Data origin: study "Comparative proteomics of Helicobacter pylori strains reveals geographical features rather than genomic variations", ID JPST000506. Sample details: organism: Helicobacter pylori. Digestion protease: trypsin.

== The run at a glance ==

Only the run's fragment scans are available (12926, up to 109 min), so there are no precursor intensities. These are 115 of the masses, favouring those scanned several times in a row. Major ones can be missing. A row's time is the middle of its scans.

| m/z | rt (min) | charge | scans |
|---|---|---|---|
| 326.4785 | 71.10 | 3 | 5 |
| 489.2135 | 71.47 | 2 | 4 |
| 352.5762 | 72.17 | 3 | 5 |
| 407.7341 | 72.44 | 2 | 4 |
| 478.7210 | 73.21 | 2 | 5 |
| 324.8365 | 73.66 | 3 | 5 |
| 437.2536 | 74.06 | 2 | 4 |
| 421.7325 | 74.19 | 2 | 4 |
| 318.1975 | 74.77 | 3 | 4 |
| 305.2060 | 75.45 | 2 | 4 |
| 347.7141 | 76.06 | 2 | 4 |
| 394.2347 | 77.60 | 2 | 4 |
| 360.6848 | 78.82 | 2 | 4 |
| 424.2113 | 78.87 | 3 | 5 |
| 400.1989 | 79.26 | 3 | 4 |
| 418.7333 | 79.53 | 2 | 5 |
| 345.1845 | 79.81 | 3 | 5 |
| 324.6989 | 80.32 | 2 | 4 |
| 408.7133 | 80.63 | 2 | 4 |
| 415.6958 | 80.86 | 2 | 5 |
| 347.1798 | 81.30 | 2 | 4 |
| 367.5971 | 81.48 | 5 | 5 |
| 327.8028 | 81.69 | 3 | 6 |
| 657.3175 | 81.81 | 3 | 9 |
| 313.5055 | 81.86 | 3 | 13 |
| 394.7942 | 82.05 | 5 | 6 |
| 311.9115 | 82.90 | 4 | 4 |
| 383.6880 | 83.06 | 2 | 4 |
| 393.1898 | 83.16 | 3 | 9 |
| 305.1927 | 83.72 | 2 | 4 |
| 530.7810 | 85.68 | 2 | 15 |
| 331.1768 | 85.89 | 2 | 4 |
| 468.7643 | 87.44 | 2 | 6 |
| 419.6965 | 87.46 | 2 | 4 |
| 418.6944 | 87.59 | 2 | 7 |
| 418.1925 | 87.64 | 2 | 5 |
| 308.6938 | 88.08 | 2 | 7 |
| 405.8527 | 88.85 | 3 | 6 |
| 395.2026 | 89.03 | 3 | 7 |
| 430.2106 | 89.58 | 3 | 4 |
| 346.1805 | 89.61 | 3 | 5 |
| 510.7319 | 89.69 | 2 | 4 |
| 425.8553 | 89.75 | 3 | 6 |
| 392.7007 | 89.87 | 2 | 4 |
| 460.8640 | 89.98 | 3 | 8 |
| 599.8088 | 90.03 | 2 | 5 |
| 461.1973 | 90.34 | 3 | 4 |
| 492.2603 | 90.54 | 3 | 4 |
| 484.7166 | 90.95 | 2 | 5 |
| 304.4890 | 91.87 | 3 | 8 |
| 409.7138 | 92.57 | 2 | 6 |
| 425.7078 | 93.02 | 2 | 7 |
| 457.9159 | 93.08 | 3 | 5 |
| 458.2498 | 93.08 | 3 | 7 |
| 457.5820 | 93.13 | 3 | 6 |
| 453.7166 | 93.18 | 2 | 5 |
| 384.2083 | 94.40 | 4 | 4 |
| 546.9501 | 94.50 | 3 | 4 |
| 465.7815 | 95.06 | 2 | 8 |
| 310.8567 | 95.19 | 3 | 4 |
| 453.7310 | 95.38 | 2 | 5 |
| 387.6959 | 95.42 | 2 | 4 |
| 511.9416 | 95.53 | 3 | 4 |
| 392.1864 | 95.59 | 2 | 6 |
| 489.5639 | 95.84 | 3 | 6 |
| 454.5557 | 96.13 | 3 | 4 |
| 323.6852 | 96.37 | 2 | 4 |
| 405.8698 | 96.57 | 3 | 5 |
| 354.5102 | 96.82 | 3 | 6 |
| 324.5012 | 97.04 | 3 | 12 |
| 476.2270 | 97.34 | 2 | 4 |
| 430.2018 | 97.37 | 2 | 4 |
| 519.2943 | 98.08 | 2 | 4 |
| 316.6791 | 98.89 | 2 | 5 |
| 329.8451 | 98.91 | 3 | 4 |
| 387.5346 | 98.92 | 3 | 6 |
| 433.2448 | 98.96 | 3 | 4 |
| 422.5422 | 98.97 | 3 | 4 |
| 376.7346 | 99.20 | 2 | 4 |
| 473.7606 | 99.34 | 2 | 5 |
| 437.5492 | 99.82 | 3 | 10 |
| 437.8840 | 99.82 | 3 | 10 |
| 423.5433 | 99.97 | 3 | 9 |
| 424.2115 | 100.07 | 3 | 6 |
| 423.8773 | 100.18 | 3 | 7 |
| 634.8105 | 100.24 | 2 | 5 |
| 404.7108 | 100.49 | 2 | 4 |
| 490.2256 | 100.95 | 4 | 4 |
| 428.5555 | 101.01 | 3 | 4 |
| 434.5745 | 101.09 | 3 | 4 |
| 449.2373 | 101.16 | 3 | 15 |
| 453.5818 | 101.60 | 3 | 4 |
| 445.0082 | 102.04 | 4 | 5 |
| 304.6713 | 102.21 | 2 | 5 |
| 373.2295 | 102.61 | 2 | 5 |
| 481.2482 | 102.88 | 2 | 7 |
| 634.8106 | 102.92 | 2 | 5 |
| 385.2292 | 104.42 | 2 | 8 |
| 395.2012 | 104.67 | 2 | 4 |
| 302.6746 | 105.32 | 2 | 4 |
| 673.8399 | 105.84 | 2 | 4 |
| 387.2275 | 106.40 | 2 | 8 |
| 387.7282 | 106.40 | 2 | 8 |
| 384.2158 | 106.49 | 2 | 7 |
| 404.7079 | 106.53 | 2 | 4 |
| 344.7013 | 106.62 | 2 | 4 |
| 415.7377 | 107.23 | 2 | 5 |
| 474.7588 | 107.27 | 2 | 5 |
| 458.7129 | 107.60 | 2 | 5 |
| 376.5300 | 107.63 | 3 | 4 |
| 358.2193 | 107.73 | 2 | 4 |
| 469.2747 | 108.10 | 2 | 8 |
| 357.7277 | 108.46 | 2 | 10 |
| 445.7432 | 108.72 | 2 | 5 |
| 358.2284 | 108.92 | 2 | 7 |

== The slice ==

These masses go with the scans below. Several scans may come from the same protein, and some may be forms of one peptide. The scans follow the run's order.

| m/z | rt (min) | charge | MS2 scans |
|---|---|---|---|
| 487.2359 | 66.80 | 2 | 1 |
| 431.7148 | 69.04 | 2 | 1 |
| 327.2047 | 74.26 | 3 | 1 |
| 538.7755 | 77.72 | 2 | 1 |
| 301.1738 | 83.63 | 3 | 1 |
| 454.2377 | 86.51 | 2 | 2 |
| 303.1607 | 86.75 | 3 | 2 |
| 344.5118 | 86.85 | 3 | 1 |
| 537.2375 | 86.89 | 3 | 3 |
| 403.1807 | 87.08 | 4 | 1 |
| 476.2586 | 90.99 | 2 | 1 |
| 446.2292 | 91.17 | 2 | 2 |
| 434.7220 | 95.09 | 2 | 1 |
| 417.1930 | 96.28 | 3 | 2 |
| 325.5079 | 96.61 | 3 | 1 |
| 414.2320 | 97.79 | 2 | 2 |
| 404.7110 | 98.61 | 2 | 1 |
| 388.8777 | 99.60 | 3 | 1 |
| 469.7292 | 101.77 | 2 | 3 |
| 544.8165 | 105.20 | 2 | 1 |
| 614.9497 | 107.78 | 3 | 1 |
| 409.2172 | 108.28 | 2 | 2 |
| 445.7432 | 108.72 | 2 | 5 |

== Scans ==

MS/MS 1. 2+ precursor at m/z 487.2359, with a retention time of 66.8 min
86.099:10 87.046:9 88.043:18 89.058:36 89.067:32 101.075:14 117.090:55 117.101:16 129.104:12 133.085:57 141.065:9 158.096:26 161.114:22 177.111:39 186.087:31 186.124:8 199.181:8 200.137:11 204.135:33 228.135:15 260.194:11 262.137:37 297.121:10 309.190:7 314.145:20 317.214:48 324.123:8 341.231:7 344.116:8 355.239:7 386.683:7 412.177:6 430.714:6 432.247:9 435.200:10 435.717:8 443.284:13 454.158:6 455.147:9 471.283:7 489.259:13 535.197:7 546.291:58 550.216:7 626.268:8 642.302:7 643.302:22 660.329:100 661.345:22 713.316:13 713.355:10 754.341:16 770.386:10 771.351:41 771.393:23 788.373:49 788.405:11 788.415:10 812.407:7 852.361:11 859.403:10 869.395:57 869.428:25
Leading candidate: NAQNGGDLGK, 99%
Identified fragments:
86.099 10 L/I immonium
87.046 9 unknown
88.043 18 unknown
89.058 36 unknown
89.067 32 unknown
101.075 14 unknown
117.090 55 unknown
117.101 16 unknown
129.104 12 unknown
133.085 57 unknown
141.065 9 unknown
158.096 26 unknown
161.114 22 unknown
177.111 39 unknown
186.087 31 b2
186.124 8 y2-H2O
199.181 8 unknown
200.137 11 unknown
204.135 33 y2
228.135 15 unknown
260.194 11 unknown
262.137 37 unknown
297.121 10 b3-NH3
309.190 7 unknown
314.145 20 b3
317.214 48 y3
324.123 8 unknown
341.231 7 unknown
344.116 8 NGGD internal
355.239 7 unknown
386.683 7 unknown
412.177 6 unknown
430.714 6 unknown
432.247 9 y4
435.200 10 unknown
435.717 8 unknown
443.284 13 unknown
454.158 6 unknown
455.147 9 unknown
471.283 7 unknown
489.259 13 y5
535.197 7 unknown
546.291 58 y6
550.216 7 unknown
626.268 8 unknown
642.302 7 unknown
643.302 22 y7-NH3
660.329 100 y7
661.345 22 unknown
713.316 13 unknown
713.355 10 unknown
754.341 16 unknown
770.386 10 y8-H2O
771.351 41 y8-NH3
771.393 23 unknown
788.373 49 unknown
788.405 11 y8
788.415 10 unknown
812.407 7 unknown
852.361 11 unknown
859.403 10 unknown
869.395 57 unknown
869.428 25 unknown

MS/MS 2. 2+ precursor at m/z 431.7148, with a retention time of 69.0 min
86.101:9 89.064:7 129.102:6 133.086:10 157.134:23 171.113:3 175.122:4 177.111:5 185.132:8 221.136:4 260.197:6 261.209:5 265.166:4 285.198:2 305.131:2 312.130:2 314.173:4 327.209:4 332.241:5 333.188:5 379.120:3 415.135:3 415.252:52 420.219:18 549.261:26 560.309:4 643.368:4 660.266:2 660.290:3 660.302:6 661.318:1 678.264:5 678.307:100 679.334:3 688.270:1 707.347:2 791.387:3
Leading candidate: AIEESSAR, 99%
Identified fragments:
86.101 9 unknown
89.064 7 unknown
129.102 6 unknown
133.086 10 unknown
157.134 23 a2
171.113 3 unknown
175.122 4 y1
177.111 5 unknown
185.132 8 unknown
221.136 4 unknown
260.197 6 unknown
261.209 5 unknown
265.166 4 unknown
285.198 2 unknown
305.131 2 unknown
312.130 2 unknown
314.173 4 b3
327.209 4 unknown
332.241 5 unknown
333.188 5 y3
379.120 3 unknown
415.135 3 unknown
415.252 52 unknown
420.219 18 y4
549.261 26 y5
560.309 4 unknown
643.368 4 unknown
660.266 2 unknown
660.290 3 y6-H2O
660.302 6 unknown
661.318 1 unknown
678.264 5 unknown
678.307 100 y6
679.334 3 unknown
688.270 1 unknown
707.347 2 unknown
791.387 3 y7

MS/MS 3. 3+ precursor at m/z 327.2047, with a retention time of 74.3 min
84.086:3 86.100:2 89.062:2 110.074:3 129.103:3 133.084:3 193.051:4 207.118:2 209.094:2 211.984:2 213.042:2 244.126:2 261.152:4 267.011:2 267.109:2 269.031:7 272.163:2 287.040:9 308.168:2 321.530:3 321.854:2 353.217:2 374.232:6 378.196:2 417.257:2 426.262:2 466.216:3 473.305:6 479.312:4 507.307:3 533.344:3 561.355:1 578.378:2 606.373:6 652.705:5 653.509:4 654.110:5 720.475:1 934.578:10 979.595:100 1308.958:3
Leading candidate: (cam)-HAKIVINK, 35% / H(cam)AKIVINK, 15% / HAK(cam)IVINK, 5% / anything else, 45%
The site of the modification is ambiguous.
Identified fragments (top candidate):
84.086 3 unknown
86.100 2 unknown
89.062 2 unknown
110.074 3 H immonium
129.103 3 y1-H2O
133.084 3 unknown
193.051 4 unknown
207.118 2 unknown
209.094 2 unknown
211.984 2 unknown
213.042 2 unknown
244.126 2 y2-NH3
261.152 4 y2
267.011 2 unknown
267.109 2 unknown
269.031 7 unknown
272.163 2 unknown
287.040 9 unknown
308.168 2 unknown
321.530 3 precursor-NH3+++
321.854 2 unknown
353.217 2 unknown
374.232 6 y3
378.196 2 unknown
417.257 2 b7++
426.262 2 unknown
466.216 3 unknown
473.305 6 y4
479.312 4 unknown
507.307 3 b4
533.344 3 unknown
561.355 1 unknown
578.378 2 a5
606.373 6 b5
652.705 5 unknown
653.509 4 unknown
654.110 5 unknown
720.475 1 unknown
934.578 10 unknown
979.595 100 precursor
1308.958 3 unknown

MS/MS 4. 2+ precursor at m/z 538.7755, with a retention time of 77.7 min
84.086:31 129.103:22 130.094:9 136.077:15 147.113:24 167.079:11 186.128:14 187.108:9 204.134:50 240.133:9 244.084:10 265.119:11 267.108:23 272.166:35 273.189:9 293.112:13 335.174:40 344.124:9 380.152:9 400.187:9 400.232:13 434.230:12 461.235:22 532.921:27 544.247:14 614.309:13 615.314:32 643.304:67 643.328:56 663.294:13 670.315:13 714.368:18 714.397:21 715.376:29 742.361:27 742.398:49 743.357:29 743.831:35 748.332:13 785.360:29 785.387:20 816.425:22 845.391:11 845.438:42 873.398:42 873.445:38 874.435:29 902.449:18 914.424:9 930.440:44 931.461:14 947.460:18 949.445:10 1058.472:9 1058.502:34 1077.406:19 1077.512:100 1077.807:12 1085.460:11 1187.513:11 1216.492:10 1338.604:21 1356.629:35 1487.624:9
Leading candidate: VGSRNEVMGK, 95%
Identified fragments:
84.086 31 unknown
129.103 22 a2
130.094 9 unknown
136.077 15 unknown
147.113 24 y1
167.079 11 unknown
186.128 14 unknown
187.108 9 y2-NH3
204.134 50 y2
240.133 9 unknown
244.084 10 unknown
265.119 11 unknown
267.108 23 unknown
272.166 35 unknown
273.189 9 unknown
293.112 13 unknown
335.174 40 y3
344.124 9 unknown
380.152 9 unknown
400.187 9 unknown
400.232 13 b4
434.230 12 unknown
461.235 22 unknown
532.921 27 unknown
544.247 14 unknown
614.309 13 unknown
615.314 32 unknown
643.304 67 b6
643.328 56 unknown
663.294 13 unknown
670.315 13 unknown
714.368 18 unknown
714.397 21 unknown
715.376 29 unknown
742.361 27 unknown
742.398 49 b7
743.357 29 unknown
743.831 35 unknown
748.332 13 unknown
785.360 29 unknown
785.387 20 unknown
816.425 22 unknown
845.391 11 unknown
845.438 42 unknown
873.398 42 unknown
873.445 38 unknown
874.435 29 unknown
902.449 18 y8-H2O
914.424 9 unknown
930.440 44 b9
931.461 14 unknown
947.460 18 unknown
949.445 10 unknown
1058.472 9 unknown
1058.502 34 unknown
1077.406 19 unknown
1077.512 100 unknown
1077.807 12 unknown
1085.460 11 unknown
1187.513 11 unknown
1216.492 10 unknown
1338.604 21 unknown
1356.629 35 unknown
1487.624 9 unknown

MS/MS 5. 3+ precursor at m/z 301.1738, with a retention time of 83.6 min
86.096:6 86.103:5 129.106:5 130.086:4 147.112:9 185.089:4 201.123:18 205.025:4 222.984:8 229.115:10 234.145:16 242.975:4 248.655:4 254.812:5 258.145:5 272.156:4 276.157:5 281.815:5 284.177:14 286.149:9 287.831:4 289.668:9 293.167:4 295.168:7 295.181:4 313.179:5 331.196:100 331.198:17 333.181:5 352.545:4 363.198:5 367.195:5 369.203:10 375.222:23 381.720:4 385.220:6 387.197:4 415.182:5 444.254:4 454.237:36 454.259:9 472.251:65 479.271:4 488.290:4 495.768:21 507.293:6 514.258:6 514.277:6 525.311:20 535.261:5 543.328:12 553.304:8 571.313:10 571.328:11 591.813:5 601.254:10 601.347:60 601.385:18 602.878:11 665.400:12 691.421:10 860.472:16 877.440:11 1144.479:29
Leading candidate: ERVSVPSK, 99%
Identified fragments:
86.096 6 unknown
86.103 5 unknown
129.106 5 unknown
130.086 4 y1-NH3
147.112 9 y1
185.089 4 unknown
201.123 18 unknown
205.025 4 unknown
222.984 8 unknown
229.115 10 unknown
234.145 16 y2
242.975 4 unknown
248.655 4 unknown
254.812 5 unknown
258.145 5 unknown
272.156 4 unknown
276.157 5 unknown
281.815 5 unknown
284.177 14 unknown
286.149 9 b2
287.831 4 unknown
289.668 9 unknown
293.167 4 unknown
295.168 7 precursor-H2O+++
295.181 4 unknown
313.179 5 unknown
331.196 100 unknown
331.198 17 y3
333.181 5 unknown
352.545 4 unknown
363.198 5 unknown
367.195 5 unknown
369.203 10 b7-H2O++
375.222 23 unknown
381.720 4 unknown
385.220 6 b3
387.197 4 unknown
415.182 5 unknown
444.254 4 a4
454.237 36 b4-H2O
454.259 9 unknown
472.251 65 b4
479.271 4 unknown
488.290 4 unknown
495.768 21 unknown
507.293 6 unknown
514.258 6 unknown
514.277 6 unknown
525.311 20 unknown
535.261 5 unknown
543.328 12 a5
553.304 8 b5-H2O
571.313 10 b5
571.328 11 unknown
591.813 5 unknown
601.254 10 unknown
601.347 60 unknown
601.385 18 unknown
602.878 11 unknown
665.400 12 unknown
691.421 10 unknown
860.472 16 unknown
877.440 11 unknown
1144.479 29 unknown

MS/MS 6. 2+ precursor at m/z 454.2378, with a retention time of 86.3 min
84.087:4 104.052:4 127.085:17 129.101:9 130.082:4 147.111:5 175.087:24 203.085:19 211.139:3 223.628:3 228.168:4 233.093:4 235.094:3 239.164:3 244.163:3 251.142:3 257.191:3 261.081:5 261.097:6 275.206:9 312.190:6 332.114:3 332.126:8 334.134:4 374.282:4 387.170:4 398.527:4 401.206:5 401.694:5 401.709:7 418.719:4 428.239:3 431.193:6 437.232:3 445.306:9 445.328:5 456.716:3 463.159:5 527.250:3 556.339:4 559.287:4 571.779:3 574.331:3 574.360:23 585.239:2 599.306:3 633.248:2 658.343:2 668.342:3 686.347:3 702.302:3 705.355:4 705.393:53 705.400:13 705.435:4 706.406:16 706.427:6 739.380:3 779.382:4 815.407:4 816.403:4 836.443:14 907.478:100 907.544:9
Leading candidate: AMMEAVKK, 99%
Identified fragments:
84.087 4 unknown
104.052 4 M immonium
127.085 17 unknown
129.101 9 y1-H2O
130.082 4 unknown
147.111 5 y1
175.087 24 a2
203.085 19 b2
211.139 3 unknown
223.628 3 unknown
228.168 4 unknown
233.093 4 unknown
235.094 3 unknown
239.164 3 unknown
244.163 3 unknown
251.142 3 unknown
257.191 3 unknown
261.081 5 unknown
261.097 6 unknown
275.206 9 y2
312.190 6 unknown
332.114 3 unknown
332.126 8 MEA internal
334.134 4 unknown
374.282 4 y3
387.170 4 unknown
398.527 4 unknown
401.206 5 unknown
401.694 5 unknown
401.709 7 unknown
418.719 4 y7++
428.239 3 unknown
431.193 6 MEAV internal
437.232 3 unknown
445.306 9 y4
445.328 5 unknown
456.716 3 unknown
463.159 5 b4
527.250 3 unknown
556.339 4 y5-H2O
559.287 4 unknown
571.779 3 unknown
574.331 3 unknown
574.360 23 y5
585.239 2 unknown
599.306 3 unknown
633.248 2 unknown
658.343 2 unknown
668.342 3 unknown
686.347 3 unknown
702.302 3 unknown
705.355 4 unknown
705.393 53 y6
705.400 13 unknown
705.435 4 unknown
706.406 16 unknown
706.427 6 unknown
739.380 3 unknown
779.382 4 unknown
815.407 4 unknown
816.403 4 unknown
836.443 14 y7
907.478 100 unknown
907.544 9 unknown

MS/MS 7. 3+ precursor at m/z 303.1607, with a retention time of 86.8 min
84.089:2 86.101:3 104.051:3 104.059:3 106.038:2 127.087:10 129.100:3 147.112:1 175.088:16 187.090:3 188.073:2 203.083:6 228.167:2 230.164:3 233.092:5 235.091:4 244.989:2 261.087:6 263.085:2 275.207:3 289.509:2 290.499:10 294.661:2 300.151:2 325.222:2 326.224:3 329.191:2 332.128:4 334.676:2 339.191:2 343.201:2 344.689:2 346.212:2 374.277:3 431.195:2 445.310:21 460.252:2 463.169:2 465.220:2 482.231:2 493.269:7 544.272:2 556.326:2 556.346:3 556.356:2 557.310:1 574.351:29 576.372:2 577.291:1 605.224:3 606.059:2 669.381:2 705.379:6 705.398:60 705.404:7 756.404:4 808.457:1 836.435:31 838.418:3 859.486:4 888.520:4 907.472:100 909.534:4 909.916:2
Same neutral mass as scan 6, in a different charge state and at about the same time. The peaks in common include that scan's b4, y1, y2, y3, y4, y5, y6 and y7.
Leading candidate: AMMEAVKK, 99%
Identified fragments:
84.089 2 unknown
86.101 3 unknown
104.051 3 M immonium
104.059 3 unknown
106.038 2 unknown
127.087 10 unknown
129.100 3 unknown
147.112 1 y1
175.088 16 a2
187.090 3 unknown
188.073 2 unknown
203.083 6 b2
228.167 2 unknown
230.164 3 unknown
233.092 5 unknown
235.091 4 MM-CO internal
244.989 2 unknown
261.087 6 unknown
263.085 2 MM internal
275.207 3 y2
289.509 2 unknown
290.499 10 unknown
294.661 2 unknown
300.151 2 unknown
325.222 2 unknown
326.224 3 unknown
329.191 2 unknown
332.128 4 MEA internal
334.676 2 unknown
339.191 2 unknown
343.201 2 unknown
344.689 2 y6-NH3++
346.212 2 unknown
374.277 3 y3
431.195 2 MEAV internal
445.310 21 y4
460.252 2 unknown
463.169 2 b4
465.220 2 unknown
482.231 2 unknown
493.269 7 unknown
544.272 2 unknown
556.326 2 unknown
556.346 3 y5-H2O
556.356 2 unknown
557.310 1 unknown
574.351 29 y5
576.372 2 unknown
577.291 1 unknown
605.224 3 unknown
606.059 2 unknown
669.381 2 unknown
705.379 6 unknown
705.398 60 y6
705.404 7 unknown
756.404 4 unknown
808.457 1 unknown
836.435 31 y7
838.418 3 unknown
859.486 4 unknown
888.520 4 unknown
907.472 100 precursor
909.534 4 unknown
909.916 2 unknown

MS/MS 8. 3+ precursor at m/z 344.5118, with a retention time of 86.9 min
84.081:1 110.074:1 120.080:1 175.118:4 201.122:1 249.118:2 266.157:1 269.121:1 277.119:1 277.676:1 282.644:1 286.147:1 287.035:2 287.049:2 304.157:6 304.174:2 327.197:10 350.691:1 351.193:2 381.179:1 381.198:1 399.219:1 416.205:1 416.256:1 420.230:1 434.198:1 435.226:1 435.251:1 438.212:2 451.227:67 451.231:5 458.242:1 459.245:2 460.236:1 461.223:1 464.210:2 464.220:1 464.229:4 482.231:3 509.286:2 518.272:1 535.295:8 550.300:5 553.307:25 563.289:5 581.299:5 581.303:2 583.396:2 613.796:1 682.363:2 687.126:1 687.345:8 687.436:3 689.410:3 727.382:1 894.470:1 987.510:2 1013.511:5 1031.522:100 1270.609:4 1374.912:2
Leading candidate: HKDTVFER, 90%
Identified fragments:
84.081 1 K-NH3 immonium
110.074 1 H immonium
120.080 1 F immonium
175.118 4 y1
201.122 1 unknown
249.118 2 unknown
266.157 1 b2
269.121 1 unknown
277.119 1 unknown
277.676 1 unknown
282.644 1 b5-NH3++
286.147 1 y2-H2O
287.035 2 unknown
287.049 2 unknown
304.157 6 y2
304.174 2 unknown
327.197 10 unknown
350.691 1 unknown
351.193 2 unknown
381.179 1 unknown
381.198 1 unknown
399.219 1 unknown
416.205 1 unknown
416.256 1 unknown
420.230 1 unknown
434.198 1 y3-NH3
435.226 1 unknown
435.251 1 unknown
438.212 2 unknown
451.227 67 unknown
451.231 5 y3
458.242 1 unknown
459.245 2 unknown
460.236 1 unknown
461.223 1 unknown
464.210 2 unknown
464.220 1 unknown
464.229 4 b4-H2O
482.231 3 b4
509.286 2 unknown
518.272 1 unknown
535.295 8 unknown
550.300 5 y4
553.307 25 a5
563.289 5 b5-H2O
581.299 5 unknown
581.303 2 b5
583.396 2 unknown
613.796 1 unknown
682.363 2 unknown
687.126 1 unknown
687.345 8 unknown
687.436 3 unknown
689.410 3 unknown
727.382 1 unknown
894.470 1 y7
987.510 2 unknown
1013.511 5 unknown
1031.522 100 precursor
1270.609 4 unknown
1374.912 2 unknown

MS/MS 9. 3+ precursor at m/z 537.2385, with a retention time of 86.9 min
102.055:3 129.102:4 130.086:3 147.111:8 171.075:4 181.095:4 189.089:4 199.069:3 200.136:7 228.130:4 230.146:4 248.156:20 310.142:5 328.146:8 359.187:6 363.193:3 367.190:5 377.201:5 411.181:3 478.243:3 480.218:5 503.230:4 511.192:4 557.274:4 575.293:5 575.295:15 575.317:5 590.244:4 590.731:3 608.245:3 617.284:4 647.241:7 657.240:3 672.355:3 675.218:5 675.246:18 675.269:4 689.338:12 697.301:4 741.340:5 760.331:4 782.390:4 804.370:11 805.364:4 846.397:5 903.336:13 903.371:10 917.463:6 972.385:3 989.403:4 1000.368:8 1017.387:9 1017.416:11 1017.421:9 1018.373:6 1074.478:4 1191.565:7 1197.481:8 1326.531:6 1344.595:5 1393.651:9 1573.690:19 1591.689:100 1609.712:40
Leading candidate: ESSDHHLDNPTETK, 99%
Identified fragments:
102.055 3 a1
129.102 4 y1-H2O
130.086 3 y1-NH3
147.111 8 y1
171.075 4 unknown
181.095 4 unknown
189.089 4 a2
199.069 3 b2-H2O
200.136 7 unknown
228.130 4 unknown
230.146 4 y2-H2O
248.156 20 y2
310.142 5 unknown
328.146 8 PTE internal
359.187 6 y3-H2O
363.193 3 unknown
367.190 5 unknown
377.201 5 y3
411.181 3 unknown
478.243 3 y4
480.218 5 HLDN internal
503.230 4 DHHL internal
511.192 4 unknown
557.274 4 unknown
575.293 5 unknown
575.295 15 y5
575.317 5 unknown
590.244 4 unknown
590.731 3 unknown
608.245 3 b11-H2O++
617.284 4 unknown
647.241 7 unknown
657.240 3 unknown
672.355 3 unknown
675.218 5 unknown
675.246 18 b6-H2O
675.269 4 unknown
689.338 12 y6
697.301 4 y12++
741.340 5 unknown
760.331 4 unknown
782.390 4 unknown
804.370 11 y7
805.364 4 unknown
846.397 5 unknown
903.336 13 unknown
903.371 10 b8-H2O
917.463 6 y8
972.385 3 unknown
989.403 4 unknown
1000.368 8 unknown
1017.387 9 unknown
1017.416 11 b9-H2O
1017.421 9 unknown
1018.373 6 b9-NH3
1074.478 4 unknown
1191.565 7 y10
1197.481 8 unknown
1326.531 6 unknown
1344.595 5 unknown
1393.651 9 y12
1573.690 19 unknown
1591.689 100 unknown
1609.712 40 unknown

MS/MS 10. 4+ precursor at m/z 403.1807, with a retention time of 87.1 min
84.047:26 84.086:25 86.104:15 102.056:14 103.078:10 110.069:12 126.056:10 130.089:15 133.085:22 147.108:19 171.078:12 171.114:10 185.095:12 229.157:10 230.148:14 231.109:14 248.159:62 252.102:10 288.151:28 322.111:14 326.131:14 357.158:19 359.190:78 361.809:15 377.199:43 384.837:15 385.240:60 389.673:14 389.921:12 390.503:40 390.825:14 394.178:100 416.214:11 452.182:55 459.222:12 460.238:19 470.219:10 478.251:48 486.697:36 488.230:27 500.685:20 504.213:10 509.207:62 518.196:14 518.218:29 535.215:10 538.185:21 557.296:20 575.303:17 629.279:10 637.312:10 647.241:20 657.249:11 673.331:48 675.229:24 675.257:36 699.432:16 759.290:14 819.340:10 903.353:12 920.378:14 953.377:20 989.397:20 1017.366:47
The same neutral mass as scan 9, at another charge and at about the same time. The peaks in common include scan 9's y2, y3, y4 and y5.
Leading candidate: ESSDHHLDNPTETK, 90%
Identified fragments:
84.047 26 unknown
84.086 25 unknown
86.104 15 unknown
102.056 14 a1
103.078 10 unknown
110.069 12 H immonium
126.056 10 unknown
130.089 15 unknown
133.085 22 unknown
147.108 19 unknown
171.078 12 unknown
171.114 10 unknown
185.095 12 unknown
229.157 10 unknown
230.148 14 y2-H2O
231.109 14 unknown
248.159 62 y2
252.102 10 unknown
288.151 28 y5++
322.111 14 unknown
326.131 14 unknown
357.158 19 unknown
359.190 78 y3-H2O
361.809 15 unknown
377.199 43 y3
384.837 15 unknown
385.240 60 unknown
389.673 14 unknown
389.921 12 unknown
390.503 40 unknown
390.825 14 unknown
394.178 100 y7-NH3++
416.214 11 unknown
452.182 55 b8-H2O++
459.222 12 unknown
460.238 19 y4-H2O
470.219 10 unknown
478.251 48 y4
486.697 36 unknown
488.230 27 unknown
500.685 20 unknown
504.213 10 unknown
509.207 62 b9-H2O++
518.196 14 unknown
518.218 29 b9++
535.215 10 unknown
538.185 21 b5-H2O
557.296 20 y5-H2O
575.303 17 y5
629.279 10 unknown
637.312 10 unknown
647.241 20 unknown
657.249 11 unknown
673.331 48 unknown
675.229 24 unknown
675.257 36 b6-H2O
699.432 16 unknown
759.290 14 unknown
819.340 10 unknown
903.353 12 b8-H2O
920.378 14 unknown
953.377 20 unknown
989.397 20 unknown
1017.366 47 unknown

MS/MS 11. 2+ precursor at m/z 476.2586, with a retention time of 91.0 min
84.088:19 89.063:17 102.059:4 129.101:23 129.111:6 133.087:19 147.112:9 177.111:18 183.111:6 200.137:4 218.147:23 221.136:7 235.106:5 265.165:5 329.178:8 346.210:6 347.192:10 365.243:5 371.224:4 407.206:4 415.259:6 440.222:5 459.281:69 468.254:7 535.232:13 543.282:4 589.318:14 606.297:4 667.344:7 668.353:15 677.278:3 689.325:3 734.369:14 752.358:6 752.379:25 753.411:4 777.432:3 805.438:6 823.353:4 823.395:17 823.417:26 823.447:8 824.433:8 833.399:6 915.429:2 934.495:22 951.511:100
Leading candidate: KAYLEEAK, 95%
Identified fragments:
84.088 19 unknown
89.063 17 unknown
102.059 4 unknown
129.101 23 y1-H2O
129.111 6 unknown
133.087 19 unknown
147.112 9 y1
177.111 18 unknown
183.111 6 b2-NH3
200.137 4 b2
218.147 23 y2
221.136 7 unknown
235.106 5 unknown
265.165 5 unknown
329.178 8 y3-H2O
346.210 6 unknown
347.192 10 y3
365.243 5 unknown
371.224 4 unknown
407.206 4 unknown
415.259 6 unknown
440.222 5 unknown
459.281 69 unknown
468.254 7 unknown
535.232 13 unknown
543.282 4 unknown
589.318 14 y5
606.297 4 unknown
667.344 7 unknown
668.353 15 unknown
677.278 3 unknown
689.325 3 unknown
734.369 14 b6
752.358 6 unknown
752.379 25 y6
753.411 4 unknown
777.432 3 unknown
805.438 6 unknown
823.353 4 unknown
823.395 17 unknown
823.417 26 y7
823.447 8 unknown
824.433 8 unknown
833.399 6 unknown
915.429 2 unknown
934.495 22 unknown
951.511 100 precursor

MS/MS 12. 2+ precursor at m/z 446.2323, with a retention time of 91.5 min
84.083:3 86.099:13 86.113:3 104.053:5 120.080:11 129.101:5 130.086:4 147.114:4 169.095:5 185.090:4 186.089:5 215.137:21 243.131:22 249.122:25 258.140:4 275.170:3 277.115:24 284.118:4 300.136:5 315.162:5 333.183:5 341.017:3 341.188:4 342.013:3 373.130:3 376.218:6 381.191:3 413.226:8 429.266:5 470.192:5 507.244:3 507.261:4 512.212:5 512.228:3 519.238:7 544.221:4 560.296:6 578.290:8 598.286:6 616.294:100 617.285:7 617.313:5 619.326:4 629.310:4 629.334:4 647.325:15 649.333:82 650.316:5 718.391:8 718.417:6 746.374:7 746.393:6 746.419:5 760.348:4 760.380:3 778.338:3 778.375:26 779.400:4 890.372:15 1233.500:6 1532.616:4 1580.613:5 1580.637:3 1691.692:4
Leading candidate: IEAAMTQK, 99%
Identified fragments:
84.083 3 unknown
86.099 13 L/I immonium
86.113 3 unknown
104.053 5 M immonium
120.080 11 unknown
129.101 5 y1-H2O
130.086 4 y1-NH3
147.114 4 y1
169.095 5 unknown
185.090 4 unknown
186.089 5 unknown
215.137 21 a2
243.131 22 b2
249.122 25 unknown
258.140 4 y2-NH3
275.170 3 y2
277.115 24 unknown
284.118 4 unknown
300.136 5 unknown
315.162 5 unknown
333.183 5 unknown
341.017 3 unknown
341.188 4 unknown
342.013 3 unknown
373.130 3 unknown
376.218 6 y3
381.191 3 unknown
413.226 8 unknown
429.266 5 unknown
470.192 5 unknown
507.244 3 unknown
507.261 4 y4
512.212 5 unknown
512.228 3 unknown
519.238 7 unknown
544.221 4 unknown
560.296 6 y5-H2O
578.290 8 y5
598.286 6 unknown
616.294 100 unknown
617.285 7 b6
617.313 5 unknown
619.326 4 unknown
629.310 4 unknown
629.334 4 unknown
647.325 15 unknown
649.333 82 y6
650.316 5 unknown
718.391 8 unknown
718.417 6 unknown
746.374 7 unknown
746.393 6 unknown
746.419 5 unknown
760.348 4 unknown
760.380 3 y7-H2O
778.338 3 unknown
778.375 26 y7
779.400 4 unknown
890.372 15 unknown
1233.500 6 unknown
1532.616 4 unknown
1580.613 5 unknown
1580.637 3 unknown
1691.692 4 unknown

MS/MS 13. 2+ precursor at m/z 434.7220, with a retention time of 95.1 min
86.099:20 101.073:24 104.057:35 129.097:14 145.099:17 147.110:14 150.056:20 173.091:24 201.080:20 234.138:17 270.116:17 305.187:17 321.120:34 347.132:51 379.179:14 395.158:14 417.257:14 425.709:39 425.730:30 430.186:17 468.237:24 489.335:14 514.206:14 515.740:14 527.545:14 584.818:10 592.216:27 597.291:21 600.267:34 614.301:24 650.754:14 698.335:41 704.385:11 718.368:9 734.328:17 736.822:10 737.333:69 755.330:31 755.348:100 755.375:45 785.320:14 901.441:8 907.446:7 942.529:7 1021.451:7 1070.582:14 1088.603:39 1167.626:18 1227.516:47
Leading candidate: LGTEYASK, 90%
Identified fragments:
86.099 20 L/I immonium
101.073 24 unknown
104.057 35 unknown
129.097 14 unknown
145.099 17 unknown
147.110 14 unknown
150.056 20 unknown
173.091 24 unknown
201.080 20 unknown
234.138 17 unknown
270.116 17 unknown
305.187 17 y3
321.120 34 unknown
347.132 51 unknown
379.179 14 unknown
395.158 14 unknown
417.257 14 unknown
425.709 39 unknown
425.730 30 unknown
430.186 17 unknown
468.237 24 y4
489.335 14 unknown
514.206 14 unknown
515.740 14 unknown
527.545 14 unknown
584.818 10 unknown
592.216 27 unknown
597.291 21 y5
600.267 34 unknown
614.301 24 unknown
650.754 14 unknown
698.335 41 y6
704.385 11 unknown
718.368 9 unknown
734.328 17 unknown
736.822 10 unknown
737.333 69 y7-H2O
755.330 31 unknown
755.348 100 y7
755.375 45 unknown
785.320 14 unknown
901.441 8 unknown
907.446 7 unknown
942.529 7 unknown
1021.451 7 unknown
1070.582 14 unknown
1088.603 39 unknown
1167.626 18 unknown
1227.516 47 unknown

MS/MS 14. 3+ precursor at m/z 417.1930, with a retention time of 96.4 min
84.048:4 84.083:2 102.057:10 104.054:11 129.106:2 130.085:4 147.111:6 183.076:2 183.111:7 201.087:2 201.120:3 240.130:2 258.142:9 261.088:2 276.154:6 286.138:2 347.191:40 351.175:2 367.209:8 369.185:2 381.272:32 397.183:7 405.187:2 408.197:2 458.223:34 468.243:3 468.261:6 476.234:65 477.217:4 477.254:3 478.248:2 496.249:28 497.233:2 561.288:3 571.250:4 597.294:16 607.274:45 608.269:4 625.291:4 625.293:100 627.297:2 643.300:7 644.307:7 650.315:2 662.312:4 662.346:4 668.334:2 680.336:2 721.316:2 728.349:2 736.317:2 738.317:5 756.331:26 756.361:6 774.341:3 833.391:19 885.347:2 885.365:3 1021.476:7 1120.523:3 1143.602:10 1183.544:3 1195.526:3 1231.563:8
Leading candidate: EVREEMEAEK, 99%
Identified fragments:
84.048 4 unknown
84.083 2 unknown
102.057 10 a1
104.054 11 M immonium
129.106 2 unknown
130.085 4 y1-NH3
147.111 6 y1
183.076 2 EA-H2O internal
183.111 7 unknown
201.087 2 EA internal
201.120 3 a2
240.130 2 unknown
258.142 9 y2-H2O
261.088 2 EM internal
276.154 6 y2
286.138 2 unknown
347.191 40 y3
351.175 2 unknown
367.209 8 b3-H2O
369.185 2 unknown
381.272 32 unknown
397.183 7 unknown
405.187 2 unknown
408.197 2 unknown
458.223 34 y4-H2O
468.243 3 unknown
468.261 6 unknown
476.234 65 y4
477.217 4 unknown
477.254 3 unknown
478.248 2 unknown
496.249 28 b4-H2O
497.233 2 b4-NH3
561.288 3 unknown
571.250 4 unknown
597.294 16 unknown
607.274 45 y5
608.269 4 unknown
625.291 4 precursor++
625.293 100 b5-H2O
627.297 2 unknown
643.300 7 b5
644.307 7 unknown
650.315 2 unknown
662.312 4 unknown
662.346 4 unknown
668.334 2 unknown
680.336 2 unknown
721.316 2 unknown
728.349 2 unknown
736.317 2 y6
738.317 5 unknown
756.331 26 b6-H2O
756.361 6 unknown
774.341 3 b6
833.391 19 unknown
885.347 2 unknown
885.365 3 b7-H2O
1021.476 7 unknown
1120.523 3 y9
1143.602 10 unknown
1183.544 3 unknown
1195.526 3 unknown
1231.563 8 unknown

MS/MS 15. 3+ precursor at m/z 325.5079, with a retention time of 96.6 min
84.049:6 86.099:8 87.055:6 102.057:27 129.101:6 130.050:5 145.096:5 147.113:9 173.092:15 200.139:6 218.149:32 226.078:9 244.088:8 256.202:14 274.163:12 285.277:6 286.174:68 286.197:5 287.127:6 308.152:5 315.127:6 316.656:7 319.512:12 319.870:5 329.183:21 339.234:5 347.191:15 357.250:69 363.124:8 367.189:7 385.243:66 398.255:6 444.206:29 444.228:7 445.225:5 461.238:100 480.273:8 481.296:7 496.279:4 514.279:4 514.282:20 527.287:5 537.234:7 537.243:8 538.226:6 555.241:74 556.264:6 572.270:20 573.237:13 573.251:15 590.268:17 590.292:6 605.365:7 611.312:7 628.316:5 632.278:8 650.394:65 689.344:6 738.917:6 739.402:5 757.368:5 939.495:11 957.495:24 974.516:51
Leading candidate: TALVENEAK, 99%
Identified fragments:
84.049 6 unknown
86.099 8 L/I immonium
87.055 6 N immonium
102.057 27 unknown
129.101 6 y1-H2O
130.050 5 unknown
145.096 5 a2
147.113 9 y1
173.092 15 b2
200.139 6 y2-H2O
218.149 32 y2
226.078 9 unknown
244.088 8 unknown
256.202 14 unknown
274.163 12 unknown
285.277 6 unknown
286.174 68 b3
286.197 5 unknown
287.127 6 y5-NH3++
308.152 5 unknown
315.127 6 NEA internal
316.656 7 unknown
319.512 12 precursor-H2O+++
319.870 5 unknown
329.183 21 y3-H2O
339.234 5 unknown
347.191 15 y3
357.250 69 a4
363.124 8 unknown
367.189 7 unknown
385.243 66 b4
398.255 6 unknown
444.206 29 y4-NH3
444.228 7 unknown
445.225 5 unknown
461.238 100 y4
480.273 8 unknown
481.296 7 unknown
496.279 4 b5-H2O
514.279 4 unknown
514.282 20 b5
527.287 5 unknown
537.234 7 unknown
537.243 8 unknown
538.226 6 unknown
555.241 74 unknown
556.264 6 unknown
572.270 20 y5-H2O
573.237 13 unknown
573.251 15 y5-NH3
590.268 17 y5
590.292 6 unknown
605.365 7 unknown
611.312 7 b6-NH3
628.316 5 unknown
632.278 8 unknown
650.394 65 unknown
689.344 6 y6
738.917 6 unknown
739.402 5 unknown
757.368 5 b7
939.495 11 unknown
957.495 24 unknown
974.516 51 precursor

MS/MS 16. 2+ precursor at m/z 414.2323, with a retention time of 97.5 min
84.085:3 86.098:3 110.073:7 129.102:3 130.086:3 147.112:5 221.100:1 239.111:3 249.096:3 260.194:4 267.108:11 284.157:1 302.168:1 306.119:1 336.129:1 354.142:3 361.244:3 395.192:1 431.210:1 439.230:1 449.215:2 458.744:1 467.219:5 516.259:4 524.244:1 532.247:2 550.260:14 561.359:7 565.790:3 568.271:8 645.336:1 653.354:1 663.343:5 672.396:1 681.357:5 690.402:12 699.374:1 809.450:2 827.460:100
Leading candidate: HESITLK, 99%
Identified fragments:
84.085 3 unknown
86.098 3 L/I immonium
110.073 7 H immonium
129.102 3 y1-H2O
130.086 3 y1-NH3
147.112 5 y1
221.100 1 unknown
239.111 3 a2
249.096 3 b2-H2O
260.194 4 y2
267.108 11 b2
284.157 1 unknown
302.168 1 SIT internal
306.119 1 unknown
336.129 1 b3-H2O
354.142 3 b3
361.244 3 y3
395.192 1 unknown
431.210 1 ESIT internal
439.230 1 a4
449.215 2 b4-H2O
458.744 1 unknown
467.219 5 b4
516.259 4 unknown
524.244 1 unknown
532.247 2 unknown
550.260 14 b5-H2O
561.359 7 y5
565.790 3 unknown
568.271 8 b5
645.336 1 unknown
653.354 1 unknown
663.343 5 b6-H2O
672.396 1 y6-H2O
681.357 5 b6
690.402 12 y6
699.374 1 unknown
809.450 2 unknown
827.460 100 precursor

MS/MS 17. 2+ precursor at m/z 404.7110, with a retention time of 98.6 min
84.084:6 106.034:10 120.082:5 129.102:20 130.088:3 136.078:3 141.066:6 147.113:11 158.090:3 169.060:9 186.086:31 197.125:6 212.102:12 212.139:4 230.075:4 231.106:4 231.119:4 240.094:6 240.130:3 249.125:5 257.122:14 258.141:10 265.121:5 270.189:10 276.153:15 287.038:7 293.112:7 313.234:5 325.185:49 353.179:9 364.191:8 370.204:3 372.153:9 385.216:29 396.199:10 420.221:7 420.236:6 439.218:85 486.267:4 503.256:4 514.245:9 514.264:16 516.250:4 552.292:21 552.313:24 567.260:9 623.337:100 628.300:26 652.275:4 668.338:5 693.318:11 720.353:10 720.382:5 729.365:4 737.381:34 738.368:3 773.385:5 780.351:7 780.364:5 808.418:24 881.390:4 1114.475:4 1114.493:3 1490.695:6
Leading candidate: ANALYEK, 99%
Identified fragments:
84.084 6 unknown
106.034 10 unknown
120.082 5 unknown
129.102 20 y1-H2O
130.088 3 y1-NH3
136.078 3 Y immonium
141.066 6 unknown
147.113 11 y1
158.090 3 a2
169.060 9 b2-NH3
186.086 31 b2
197.125 6 unknown
212.102 12 unknown
212.139 4 unknown
230.075 4 unknown
231.106 4 unknown
231.119 4 unknown
240.094 6 b3-NH3
240.130 3 unknown
249.125 5 unknown
257.122 14 b3
258.141 10 y2-H2O
265.121 5 unknown
270.189 10 unknown
276.153 15 y2
287.038 7 unknown
293.112 7 YE internal
313.234 5 unknown
325.185 49 unknown
353.179 9 b4-NH3
364.191 8 unknown
370.204 3 b4
372.153 9 unknown
385.216 29 unknown
396.199 10 precursor-NH3++
420.221 7 unknown
420.236 6 unknown
439.218 85 y3
486.267 4 unknown
503.256 4 unknown
514.245 9 unknown
514.264 16 unknown
516.250 4 b5-NH3
552.292 21 unknown
552.313 24 y4
567.260 9 unknown
623.337 100 y5
628.300 26 unknown
652.275 4 unknown
668.338 5 unknown
693.318 11 unknown
720.353 10 y6-NH3
720.382 5 unknown
729.365 4 unknown
737.381 34 y6
738.368 3 unknown
773.385 5 unknown
780.351 7 unknown
780.364 5 unknown
808.418 24 precursor
881.390 4 unknown
1114.475 4 unknown
1114.493 3 unknown
1490.695 6 unknown

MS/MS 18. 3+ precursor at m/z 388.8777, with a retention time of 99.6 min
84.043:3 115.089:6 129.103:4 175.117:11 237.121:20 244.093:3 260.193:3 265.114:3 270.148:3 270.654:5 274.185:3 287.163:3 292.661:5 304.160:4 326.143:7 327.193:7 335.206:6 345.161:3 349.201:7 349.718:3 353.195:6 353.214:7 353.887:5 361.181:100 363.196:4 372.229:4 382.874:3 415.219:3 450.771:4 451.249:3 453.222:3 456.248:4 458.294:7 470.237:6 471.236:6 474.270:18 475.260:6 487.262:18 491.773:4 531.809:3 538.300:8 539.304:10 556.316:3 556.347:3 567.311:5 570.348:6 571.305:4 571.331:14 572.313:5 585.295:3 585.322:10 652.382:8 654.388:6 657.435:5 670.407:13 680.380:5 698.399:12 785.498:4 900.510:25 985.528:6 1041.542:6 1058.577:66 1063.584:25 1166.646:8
Leading candidate: TYDQAKPTIK, 98%
Identified fragments:
84.043 3 Q-NH3 immonium
115.089 6 unknown
129.103 4 y1-H2O
175.117 11 unknown
237.121 20 a2
244.093 3 unknown
260.193 3 y2
265.114 3 b2
270.148 3 unknown
270.654 5 unknown
274.185 3 unknown
287.163 3 unknown
292.661 5 unknown
304.160 4 unknown
326.143 7 unknown
327.193 7 unknown
335.206 6 unknown
345.161 3 b6-H2O++
349.201 7 unknown
349.718 3 unknown
353.195 6 unknown
353.214 7 unknown
353.887 5 unknown
361.181 100 unknown
363.196 4 unknown
372.229 4 unknown
382.874 3 precursor-H2O+++
415.219 3 unknown
450.771 4 unknown
451.249 3 unknown
453.222 3 b8++
456.248 4 unknown
458.294 7 y4
470.237 6 unknown
471.236 6 unknown
474.270 18 unknown
475.260 6 unknown
487.262 18 unknown
491.773 4 unknown
531.809 3 unknown
538.300 8 unknown
539.304 10 unknown
556.316 3 unknown
556.347 3 unknown
567.311 5 unknown
570.348 6 unknown
571.305 4 unknown
571.331 14 unknown
572.313 5 unknown
585.295 3 unknown
585.322 10 unknown
652.382 8 unknown
654.388 6 unknown
657.435 5 y6
670.407 13 unknown
680.380 5 unknown
698.399 12 unknown
785.498 4 y7
900.510 25 y8
985.528 6 unknown
1041.542 6 unknown
1058.577 66 unknown
1063.584 25 y9
1166.646 8 unknown

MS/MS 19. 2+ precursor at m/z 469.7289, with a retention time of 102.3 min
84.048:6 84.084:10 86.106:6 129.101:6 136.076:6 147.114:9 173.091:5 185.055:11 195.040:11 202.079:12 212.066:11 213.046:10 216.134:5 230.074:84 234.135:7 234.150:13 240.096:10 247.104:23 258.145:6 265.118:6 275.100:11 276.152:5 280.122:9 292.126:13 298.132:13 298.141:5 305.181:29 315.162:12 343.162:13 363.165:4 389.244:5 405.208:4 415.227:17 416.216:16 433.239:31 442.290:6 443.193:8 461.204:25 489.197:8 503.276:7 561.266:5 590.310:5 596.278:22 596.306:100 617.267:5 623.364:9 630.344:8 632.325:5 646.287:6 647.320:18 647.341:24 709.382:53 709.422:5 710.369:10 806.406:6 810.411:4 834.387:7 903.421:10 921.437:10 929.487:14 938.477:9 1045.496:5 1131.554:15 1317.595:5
Leading candidate: DNIYQASK, 99%
Identified fragments:
84.048 6 unknown
84.084 10 unknown
86.106 6 unknown
129.101 6 y1-H2O
136.076 6 Y immonium
147.114 9 y1
173.091 5 unknown
185.055 11 unknown
195.040 11 unknown
202.079 12 a2
212.066 11 b2-H2O
213.046 10 unknown
216.134 5 y2-H2O
230.074 84 b2
234.135 7 unknown
234.150 13 unknown
240.096 10 unknown
247.104 23 unknown
258.145 6 unknown
265.118 6 unknown
275.100 11 unknown
276.152 5 unknown
280.122 9 unknown
292.126 13 YQ internal
298.132 13 unknown
298.141 5 unknown
305.181 29 y3
315.162 12 a3
343.162 13 b3
363.165 4 YQA internal
389.244 5 unknown
405.208 4 unknown
415.227 17 y4-H2O
416.216 16 y4-NH3
433.239 31 y4
442.290 6 unknown
443.193 8 unknown
461.204 25 unknown
489.197 8 b4-NH3
503.276 7 unknown
561.266 5 unknown
590.310 5 unknown
596.278 22 unknown
596.306 100 y5
617.267 5 b5-NH3
623.364 9 unknown
630.344 8 unknown
632.325 5 unknown
646.287 6 unknown
647.320 18 unknown
647.341 24 unknown
709.382 53 y6
709.422 5 unknown
710.369 10 unknown
806.406 6 y7-NH3
810.411 4 unknown
834.387 7 unknown
903.421 10 unknown
921.437 10 unknown
929.487 14 unknown
938.477 9 unknown
1045.496 5 unknown
1131.554 15 unknown
1317.595 5 unknown

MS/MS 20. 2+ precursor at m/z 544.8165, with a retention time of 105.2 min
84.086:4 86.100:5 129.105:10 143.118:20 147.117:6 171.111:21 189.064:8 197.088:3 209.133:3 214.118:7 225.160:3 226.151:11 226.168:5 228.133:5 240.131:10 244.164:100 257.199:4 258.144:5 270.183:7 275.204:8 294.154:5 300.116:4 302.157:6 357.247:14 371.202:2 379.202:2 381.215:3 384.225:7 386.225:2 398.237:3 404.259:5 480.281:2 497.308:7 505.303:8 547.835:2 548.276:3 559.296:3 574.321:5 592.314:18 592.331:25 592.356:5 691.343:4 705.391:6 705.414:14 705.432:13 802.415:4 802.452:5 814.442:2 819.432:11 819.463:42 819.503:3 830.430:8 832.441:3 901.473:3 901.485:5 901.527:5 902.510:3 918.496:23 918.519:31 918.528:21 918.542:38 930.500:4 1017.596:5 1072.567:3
Leading candidate: AVVNISTEKK, 99%
Identified fragments:
84.086 4 unknown
86.100 5 unknown
129.105 10 unknown
143.118 20 a2
147.117 6 unknown
171.111 21 b2
189.064 8 unknown
197.088 3 unknown
209.133 3 unknown
214.118 7 unknown
225.160 3 unknown
226.151 11 unknown
226.168 5 unknown
228.133 5 unknown
240.131 10 unknown
244.164 100 unknown
257.199 4 y2-H2O
258.144 5 unknown
270.183 7 b3
275.204 8 y2
294.154 5 unknown
300.116 4 unknown
302.157 6 unknown
357.247 14 unknown
371.202 2 unknown
379.202 2 unknown
381.215 3 unknown
384.225 7 b4
386.225 2 unknown
398.237 3 unknown
404.259 5 unknown
480.281 2 b5-NH3
497.308 7 b5
505.303 8 y4
547.835 2 unknown
548.276 3 unknown
559.296 3 unknown
574.321 5 y5-H2O
592.314 18 unknown
592.331 25 y5
592.356 5 unknown
691.343 4 unknown
705.391 6 unknown
705.414 14 y6
705.432 13 unknown
802.415 4 y7-NH3
802.452 5 unknown
814.442 2 b8
819.432 11 unknown
819.463 42 y7
819.503 3 unknown
830.430 8 unknown
832.441 3 unknown
901.473 3 unknown
901.485 5 y8-NH3
901.527 5 unknown
902.510 3 unknown
918.496 23 unknown
918.519 31 unknown
918.528 21 y8
918.542 38 unknown
930.500 4 unknown
1017.596 5 y9
1072.567 3 unknown

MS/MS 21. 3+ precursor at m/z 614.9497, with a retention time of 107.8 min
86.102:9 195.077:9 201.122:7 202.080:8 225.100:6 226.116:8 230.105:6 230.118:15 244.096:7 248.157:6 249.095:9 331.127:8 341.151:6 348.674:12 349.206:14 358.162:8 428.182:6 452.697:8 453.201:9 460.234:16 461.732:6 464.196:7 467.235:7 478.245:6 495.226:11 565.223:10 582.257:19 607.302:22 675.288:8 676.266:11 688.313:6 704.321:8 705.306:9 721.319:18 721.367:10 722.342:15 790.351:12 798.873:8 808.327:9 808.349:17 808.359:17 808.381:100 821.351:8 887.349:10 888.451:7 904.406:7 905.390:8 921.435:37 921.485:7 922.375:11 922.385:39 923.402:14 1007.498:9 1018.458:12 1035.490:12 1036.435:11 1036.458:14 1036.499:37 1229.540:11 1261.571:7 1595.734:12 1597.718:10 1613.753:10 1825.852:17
Leading candidate: TQQHSPQDLSNEETTK, 99%
Identified fragments:
86.102 9 unknown
195.077 9 unknown
201.122 7 LS internal
202.080 8 SN internal
225.100 6 unknown
226.116 8 PQ internal
230.105 6 unknown
230.118 15 b2
244.096 7 unknown
248.157 6 y2
249.095 9 unknown
331.127 8 unknown
341.151 6 b3-NH3
348.674 12 unknown
349.206 14 y3
358.162 8 b3
428.182 6 unknown
452.697 8 b8-H2O++
453.201 9 b8-H2O++ M+1
460.234 16 y4-H2O
461.732 6 unknown
464.196 7 unknown
467.235 7 a4
478.245 6 y4
495.226 11 b4
565.223 10 b5-NH3
582.257 19 b5
607.302 22 y5
675.288 8 unknown
676.266 11 unknown
688.313 6 unknown
704.321 8 y6-NH3
705.306 9 unknown
721.319 18 y6
721.367 10 unknown
722.342 15 unknown
790.351 12 b7-NH3
798.873 8 y14-NH3++
808.327 9 unknown
808.349 17 unknown
808.359 17 y7
808.381 100 unknown
821.351 8 unknown
887.349 10 unknown
888.451 7 unknown
904.406 7 b8-H2O
905.390 8 b8-NH3
921.435 37 y8
921.485 7 unknown
922.375 11 unknown
922.385 39 b8
923.402 14 unknown
1007.498 9 unknown
1018.458 12 b9-NH3
1035.490 12 b9
1036.435 11 unknown
1036.458 14 unknown
1036.499 37 y9
1229.540 11 unknown
1261.571 7 y11
1595.734 12 y14-H2O
1597.718 10 unknown
1613.753 10 y14
1825.852 17 unknown

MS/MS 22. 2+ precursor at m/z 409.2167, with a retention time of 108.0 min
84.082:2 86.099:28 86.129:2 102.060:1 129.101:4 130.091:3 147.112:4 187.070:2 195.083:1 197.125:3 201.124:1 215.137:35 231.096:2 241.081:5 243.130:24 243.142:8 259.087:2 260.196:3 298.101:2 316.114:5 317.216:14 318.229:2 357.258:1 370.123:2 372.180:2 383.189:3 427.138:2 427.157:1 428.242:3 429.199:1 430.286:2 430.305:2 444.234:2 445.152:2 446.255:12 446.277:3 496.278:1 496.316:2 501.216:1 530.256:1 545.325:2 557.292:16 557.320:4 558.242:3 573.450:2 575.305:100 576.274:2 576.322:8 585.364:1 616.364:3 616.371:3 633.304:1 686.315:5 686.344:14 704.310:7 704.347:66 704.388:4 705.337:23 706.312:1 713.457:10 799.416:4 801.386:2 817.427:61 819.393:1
Leading candidate: LEEEGLK, 99%
Identified fragments:
84.082 2 K-NH3 immonium
86.099 28 L/I immonium
86.129 2 unknown
102.060 1 unknown
129.101 4 y1-H2O
130.091 3 unknown
147.112 4 y1
187.070 2 EG internal
195.083 1 unknown
197.125 3 unknown
201.124 1 unknown
215.137 35 a2
231.096 2 unknown
241.081 5 unknown
243.130 24 b2
243.142 8 unknown
259.087 2 unknown
260.196 3 y2
298.101 2 EEG-H2O internal
316.114 5 EEG internal
317.216 14 y3
318.229 2 unknown
357.258 1 unknown
370.123 2 unknown
372.180 2 b3
383.189 3 unknown
427.138 2 unknown
427.157 1 unknown
428.242 3 y4-H2O
429.199 1 EEGL internal
430.286 2 unknown
430.305 2 unknown
444.234 2 unknown
445.152 2 EEEG internal
446.255 12 y4
446.277 3 unknown
496.278 1 unknown
496.316 2 unknown
501.216 1 b4
530.256 1 unknown
545.325 2 unknown
557.292 16 y5-H2O
557.320 4 unknown
558.242 3 b5
573.450 2 unknown
575.305 100 y5
576.274 2 unknown
576.322 8 unknown
585.364 1 unknown
616.364 3 unknown
616.371 3 unknown
633.304 1 unknown
686.315 5 unknown
686.344 14 y6-H2O
704.310 7 unknown
704.347 66 y6
704.388 4 unknown
705.337 23 unknown
706.312 1 unknown
713.457 10 unknown
799.416 4 unknown
801.386 2 unknown
817.427 61 precursor
819.393 1 unknown

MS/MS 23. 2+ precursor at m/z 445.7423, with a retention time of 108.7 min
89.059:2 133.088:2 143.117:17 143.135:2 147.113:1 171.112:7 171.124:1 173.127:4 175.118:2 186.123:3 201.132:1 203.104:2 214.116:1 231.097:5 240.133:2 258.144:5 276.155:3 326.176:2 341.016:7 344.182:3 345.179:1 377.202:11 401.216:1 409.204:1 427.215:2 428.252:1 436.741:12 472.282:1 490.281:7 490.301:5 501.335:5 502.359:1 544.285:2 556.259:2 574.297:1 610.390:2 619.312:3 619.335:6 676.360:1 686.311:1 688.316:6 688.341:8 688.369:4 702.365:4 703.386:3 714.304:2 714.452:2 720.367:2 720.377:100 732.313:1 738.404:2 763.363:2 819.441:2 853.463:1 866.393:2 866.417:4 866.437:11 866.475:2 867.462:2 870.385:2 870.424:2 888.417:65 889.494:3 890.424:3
Leading candidate: AVTELTEK, 99%
Identified fragments:
89.059 2 unknown
133.088 2 unknown
143.117 17 a2
143.135 2 unknown
147.113 1 y1
171.112 7 b2
171.124 1 unknown
173.127 4 unknown
175.118 2 unknown
186.123 3 unknown
201.132 1 unknown
203.104 2 TE-CO internal
214.116 1 unknown
231.097 5 TE internal
240.133 2 unknown
258.144 5 y2-H2O
276.155 3 y2
326.176 2 unknown
341.016 7 unknown
344.182 3 TEL internal
345.179 1 unknown
377.202 11 y3
401.216 1 y7-H2O++
409.204 1 unknown
427.215 2 unknown
428.252 1 unknown
436.741 12 precursor-H2O++
472.282 1 y4-H2O
490.281 7 y4
490.301 5 unknown
501.335 5 unknown
502.359 1 unknown
544.285 2 unknown
556.259 2 unknown
574.297 1 unknown
610.390 2 unknown
619.312 3 unknown
619.335 6 y5
676.360 1 unknown
686.311 1 unknown
688.316 6 unknown
688.341 8 unknown
688.369 4 unknown
702.365 4 y6-H2O
703.386 3 unknown
714.304 2 unknown
714.452 2 unknown
720.367 2 unknown
720.377 100 y6
732.313 1 unknown
738.404 2 unknown
763.363 2 unknown
819.441 2 y7
853.463 1 unknown
866.393 2 unknown
866.417 4 unknown
866.437 11 unknown
866.475 2 unknown
867.462 2 unknown
870.385 2 unknown
870.424 2 unknown
888.417 65 unknown
889.494 3 unknown
890.424 3 unknown

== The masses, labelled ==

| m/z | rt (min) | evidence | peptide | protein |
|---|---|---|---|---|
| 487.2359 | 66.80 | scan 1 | NAQNGGDLGK | HP_0175 (or a close relative) |
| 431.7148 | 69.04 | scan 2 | AIEESSAR | a variant or close relative of infB |
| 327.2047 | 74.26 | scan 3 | (cam)-HAKIVINK (only a guess) | HP_0175 (or a close relative), if the peptide is right |
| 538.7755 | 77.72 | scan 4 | VGSRNEVMGK | a variant or close relative of pqqE |
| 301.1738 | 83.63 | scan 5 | ERVSVPSK | Do family serine endopeptidase (A0A7K1NYY1) |
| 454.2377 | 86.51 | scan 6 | AMMEAVKK | HP_0175 (or a close relative) |
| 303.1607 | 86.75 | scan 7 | AMMEAVKK | HP_0175 (or a close relative) |
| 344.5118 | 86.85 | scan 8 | HKDTVFER | argS |
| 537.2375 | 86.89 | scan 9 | ESSDHHLDNPTETK | cag7 |
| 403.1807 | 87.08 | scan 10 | ESSDHHLDNPTETK | cag7 |
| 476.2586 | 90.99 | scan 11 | KAYLEEAK | cag7 |
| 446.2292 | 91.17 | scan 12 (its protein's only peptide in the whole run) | IEAAMTQK | rsmI (rests on one peptide) |
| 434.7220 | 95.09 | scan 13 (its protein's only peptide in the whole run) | LGTEYASK | Uncharacterized protein (A0A2T6SLM8) (rests on one peptide) |
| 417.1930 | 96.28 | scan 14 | EVREEMEAEK | Nitrogen fixation protein NifU (A0AAE5U844) |
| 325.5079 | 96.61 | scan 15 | TALVENEAK | HP_0175 (or a close relative) |
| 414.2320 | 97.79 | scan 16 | HESITLK | a variant or close relative of pqqE |
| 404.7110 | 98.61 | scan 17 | ANALYEK | argS |
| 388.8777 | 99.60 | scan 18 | TYDQAKPTIK | a variant or close relative of HP_0175 |
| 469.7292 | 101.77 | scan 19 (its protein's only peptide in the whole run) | DNIYQASK | Restriction endonuclease subunit S (A0AAE7ASQ3) (rests on one peptide) |
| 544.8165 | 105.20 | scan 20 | AVVNISTEKK | Do family serine endopeptidase (A0A7K1NYY1) |
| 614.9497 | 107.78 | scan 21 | TQQHSPQDLSNEETTK | a variant or close relative of cag7 |
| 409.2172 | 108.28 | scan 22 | LEEEGLK | lysA |
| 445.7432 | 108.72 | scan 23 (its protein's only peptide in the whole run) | AVTELTEK | Neuraminyllactose-binding hemagglutinin (A0A7G1HMQ8) (rests on one peptide) |

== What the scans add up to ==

- Scans 1, 6, 7, 15 and 18: 4 peptides of Putative peptidyl-prolyl cis-trans isomerase HP_0175 (HP_0175, P56112) or of its close relatives. Scan 3 may belong here too.
- Scans 4 and 16: 2 peptides of Zinc protease PqqE (pqqE, O25656) or of its close relatives.
- Scans 5 and 20: 2 peptides of Do family serine endopeptidase (F7218_01640, A0A7K1NYY1). These scans cover residues 31-38 and 55-64 of its 476 residues.
- Scans 8 and 17: 2 peptides of Arginine--tRNA ligase (argS, A0AAE7AN45). These scans cover residues 257-264 and 268-274 of its 541 residues.
- Scans 9, 10, 11 and 21: 3 peptides of Cag pathogenicity island protein 7 (cag7, A0A2Z5VEQ1) or of its close relatives.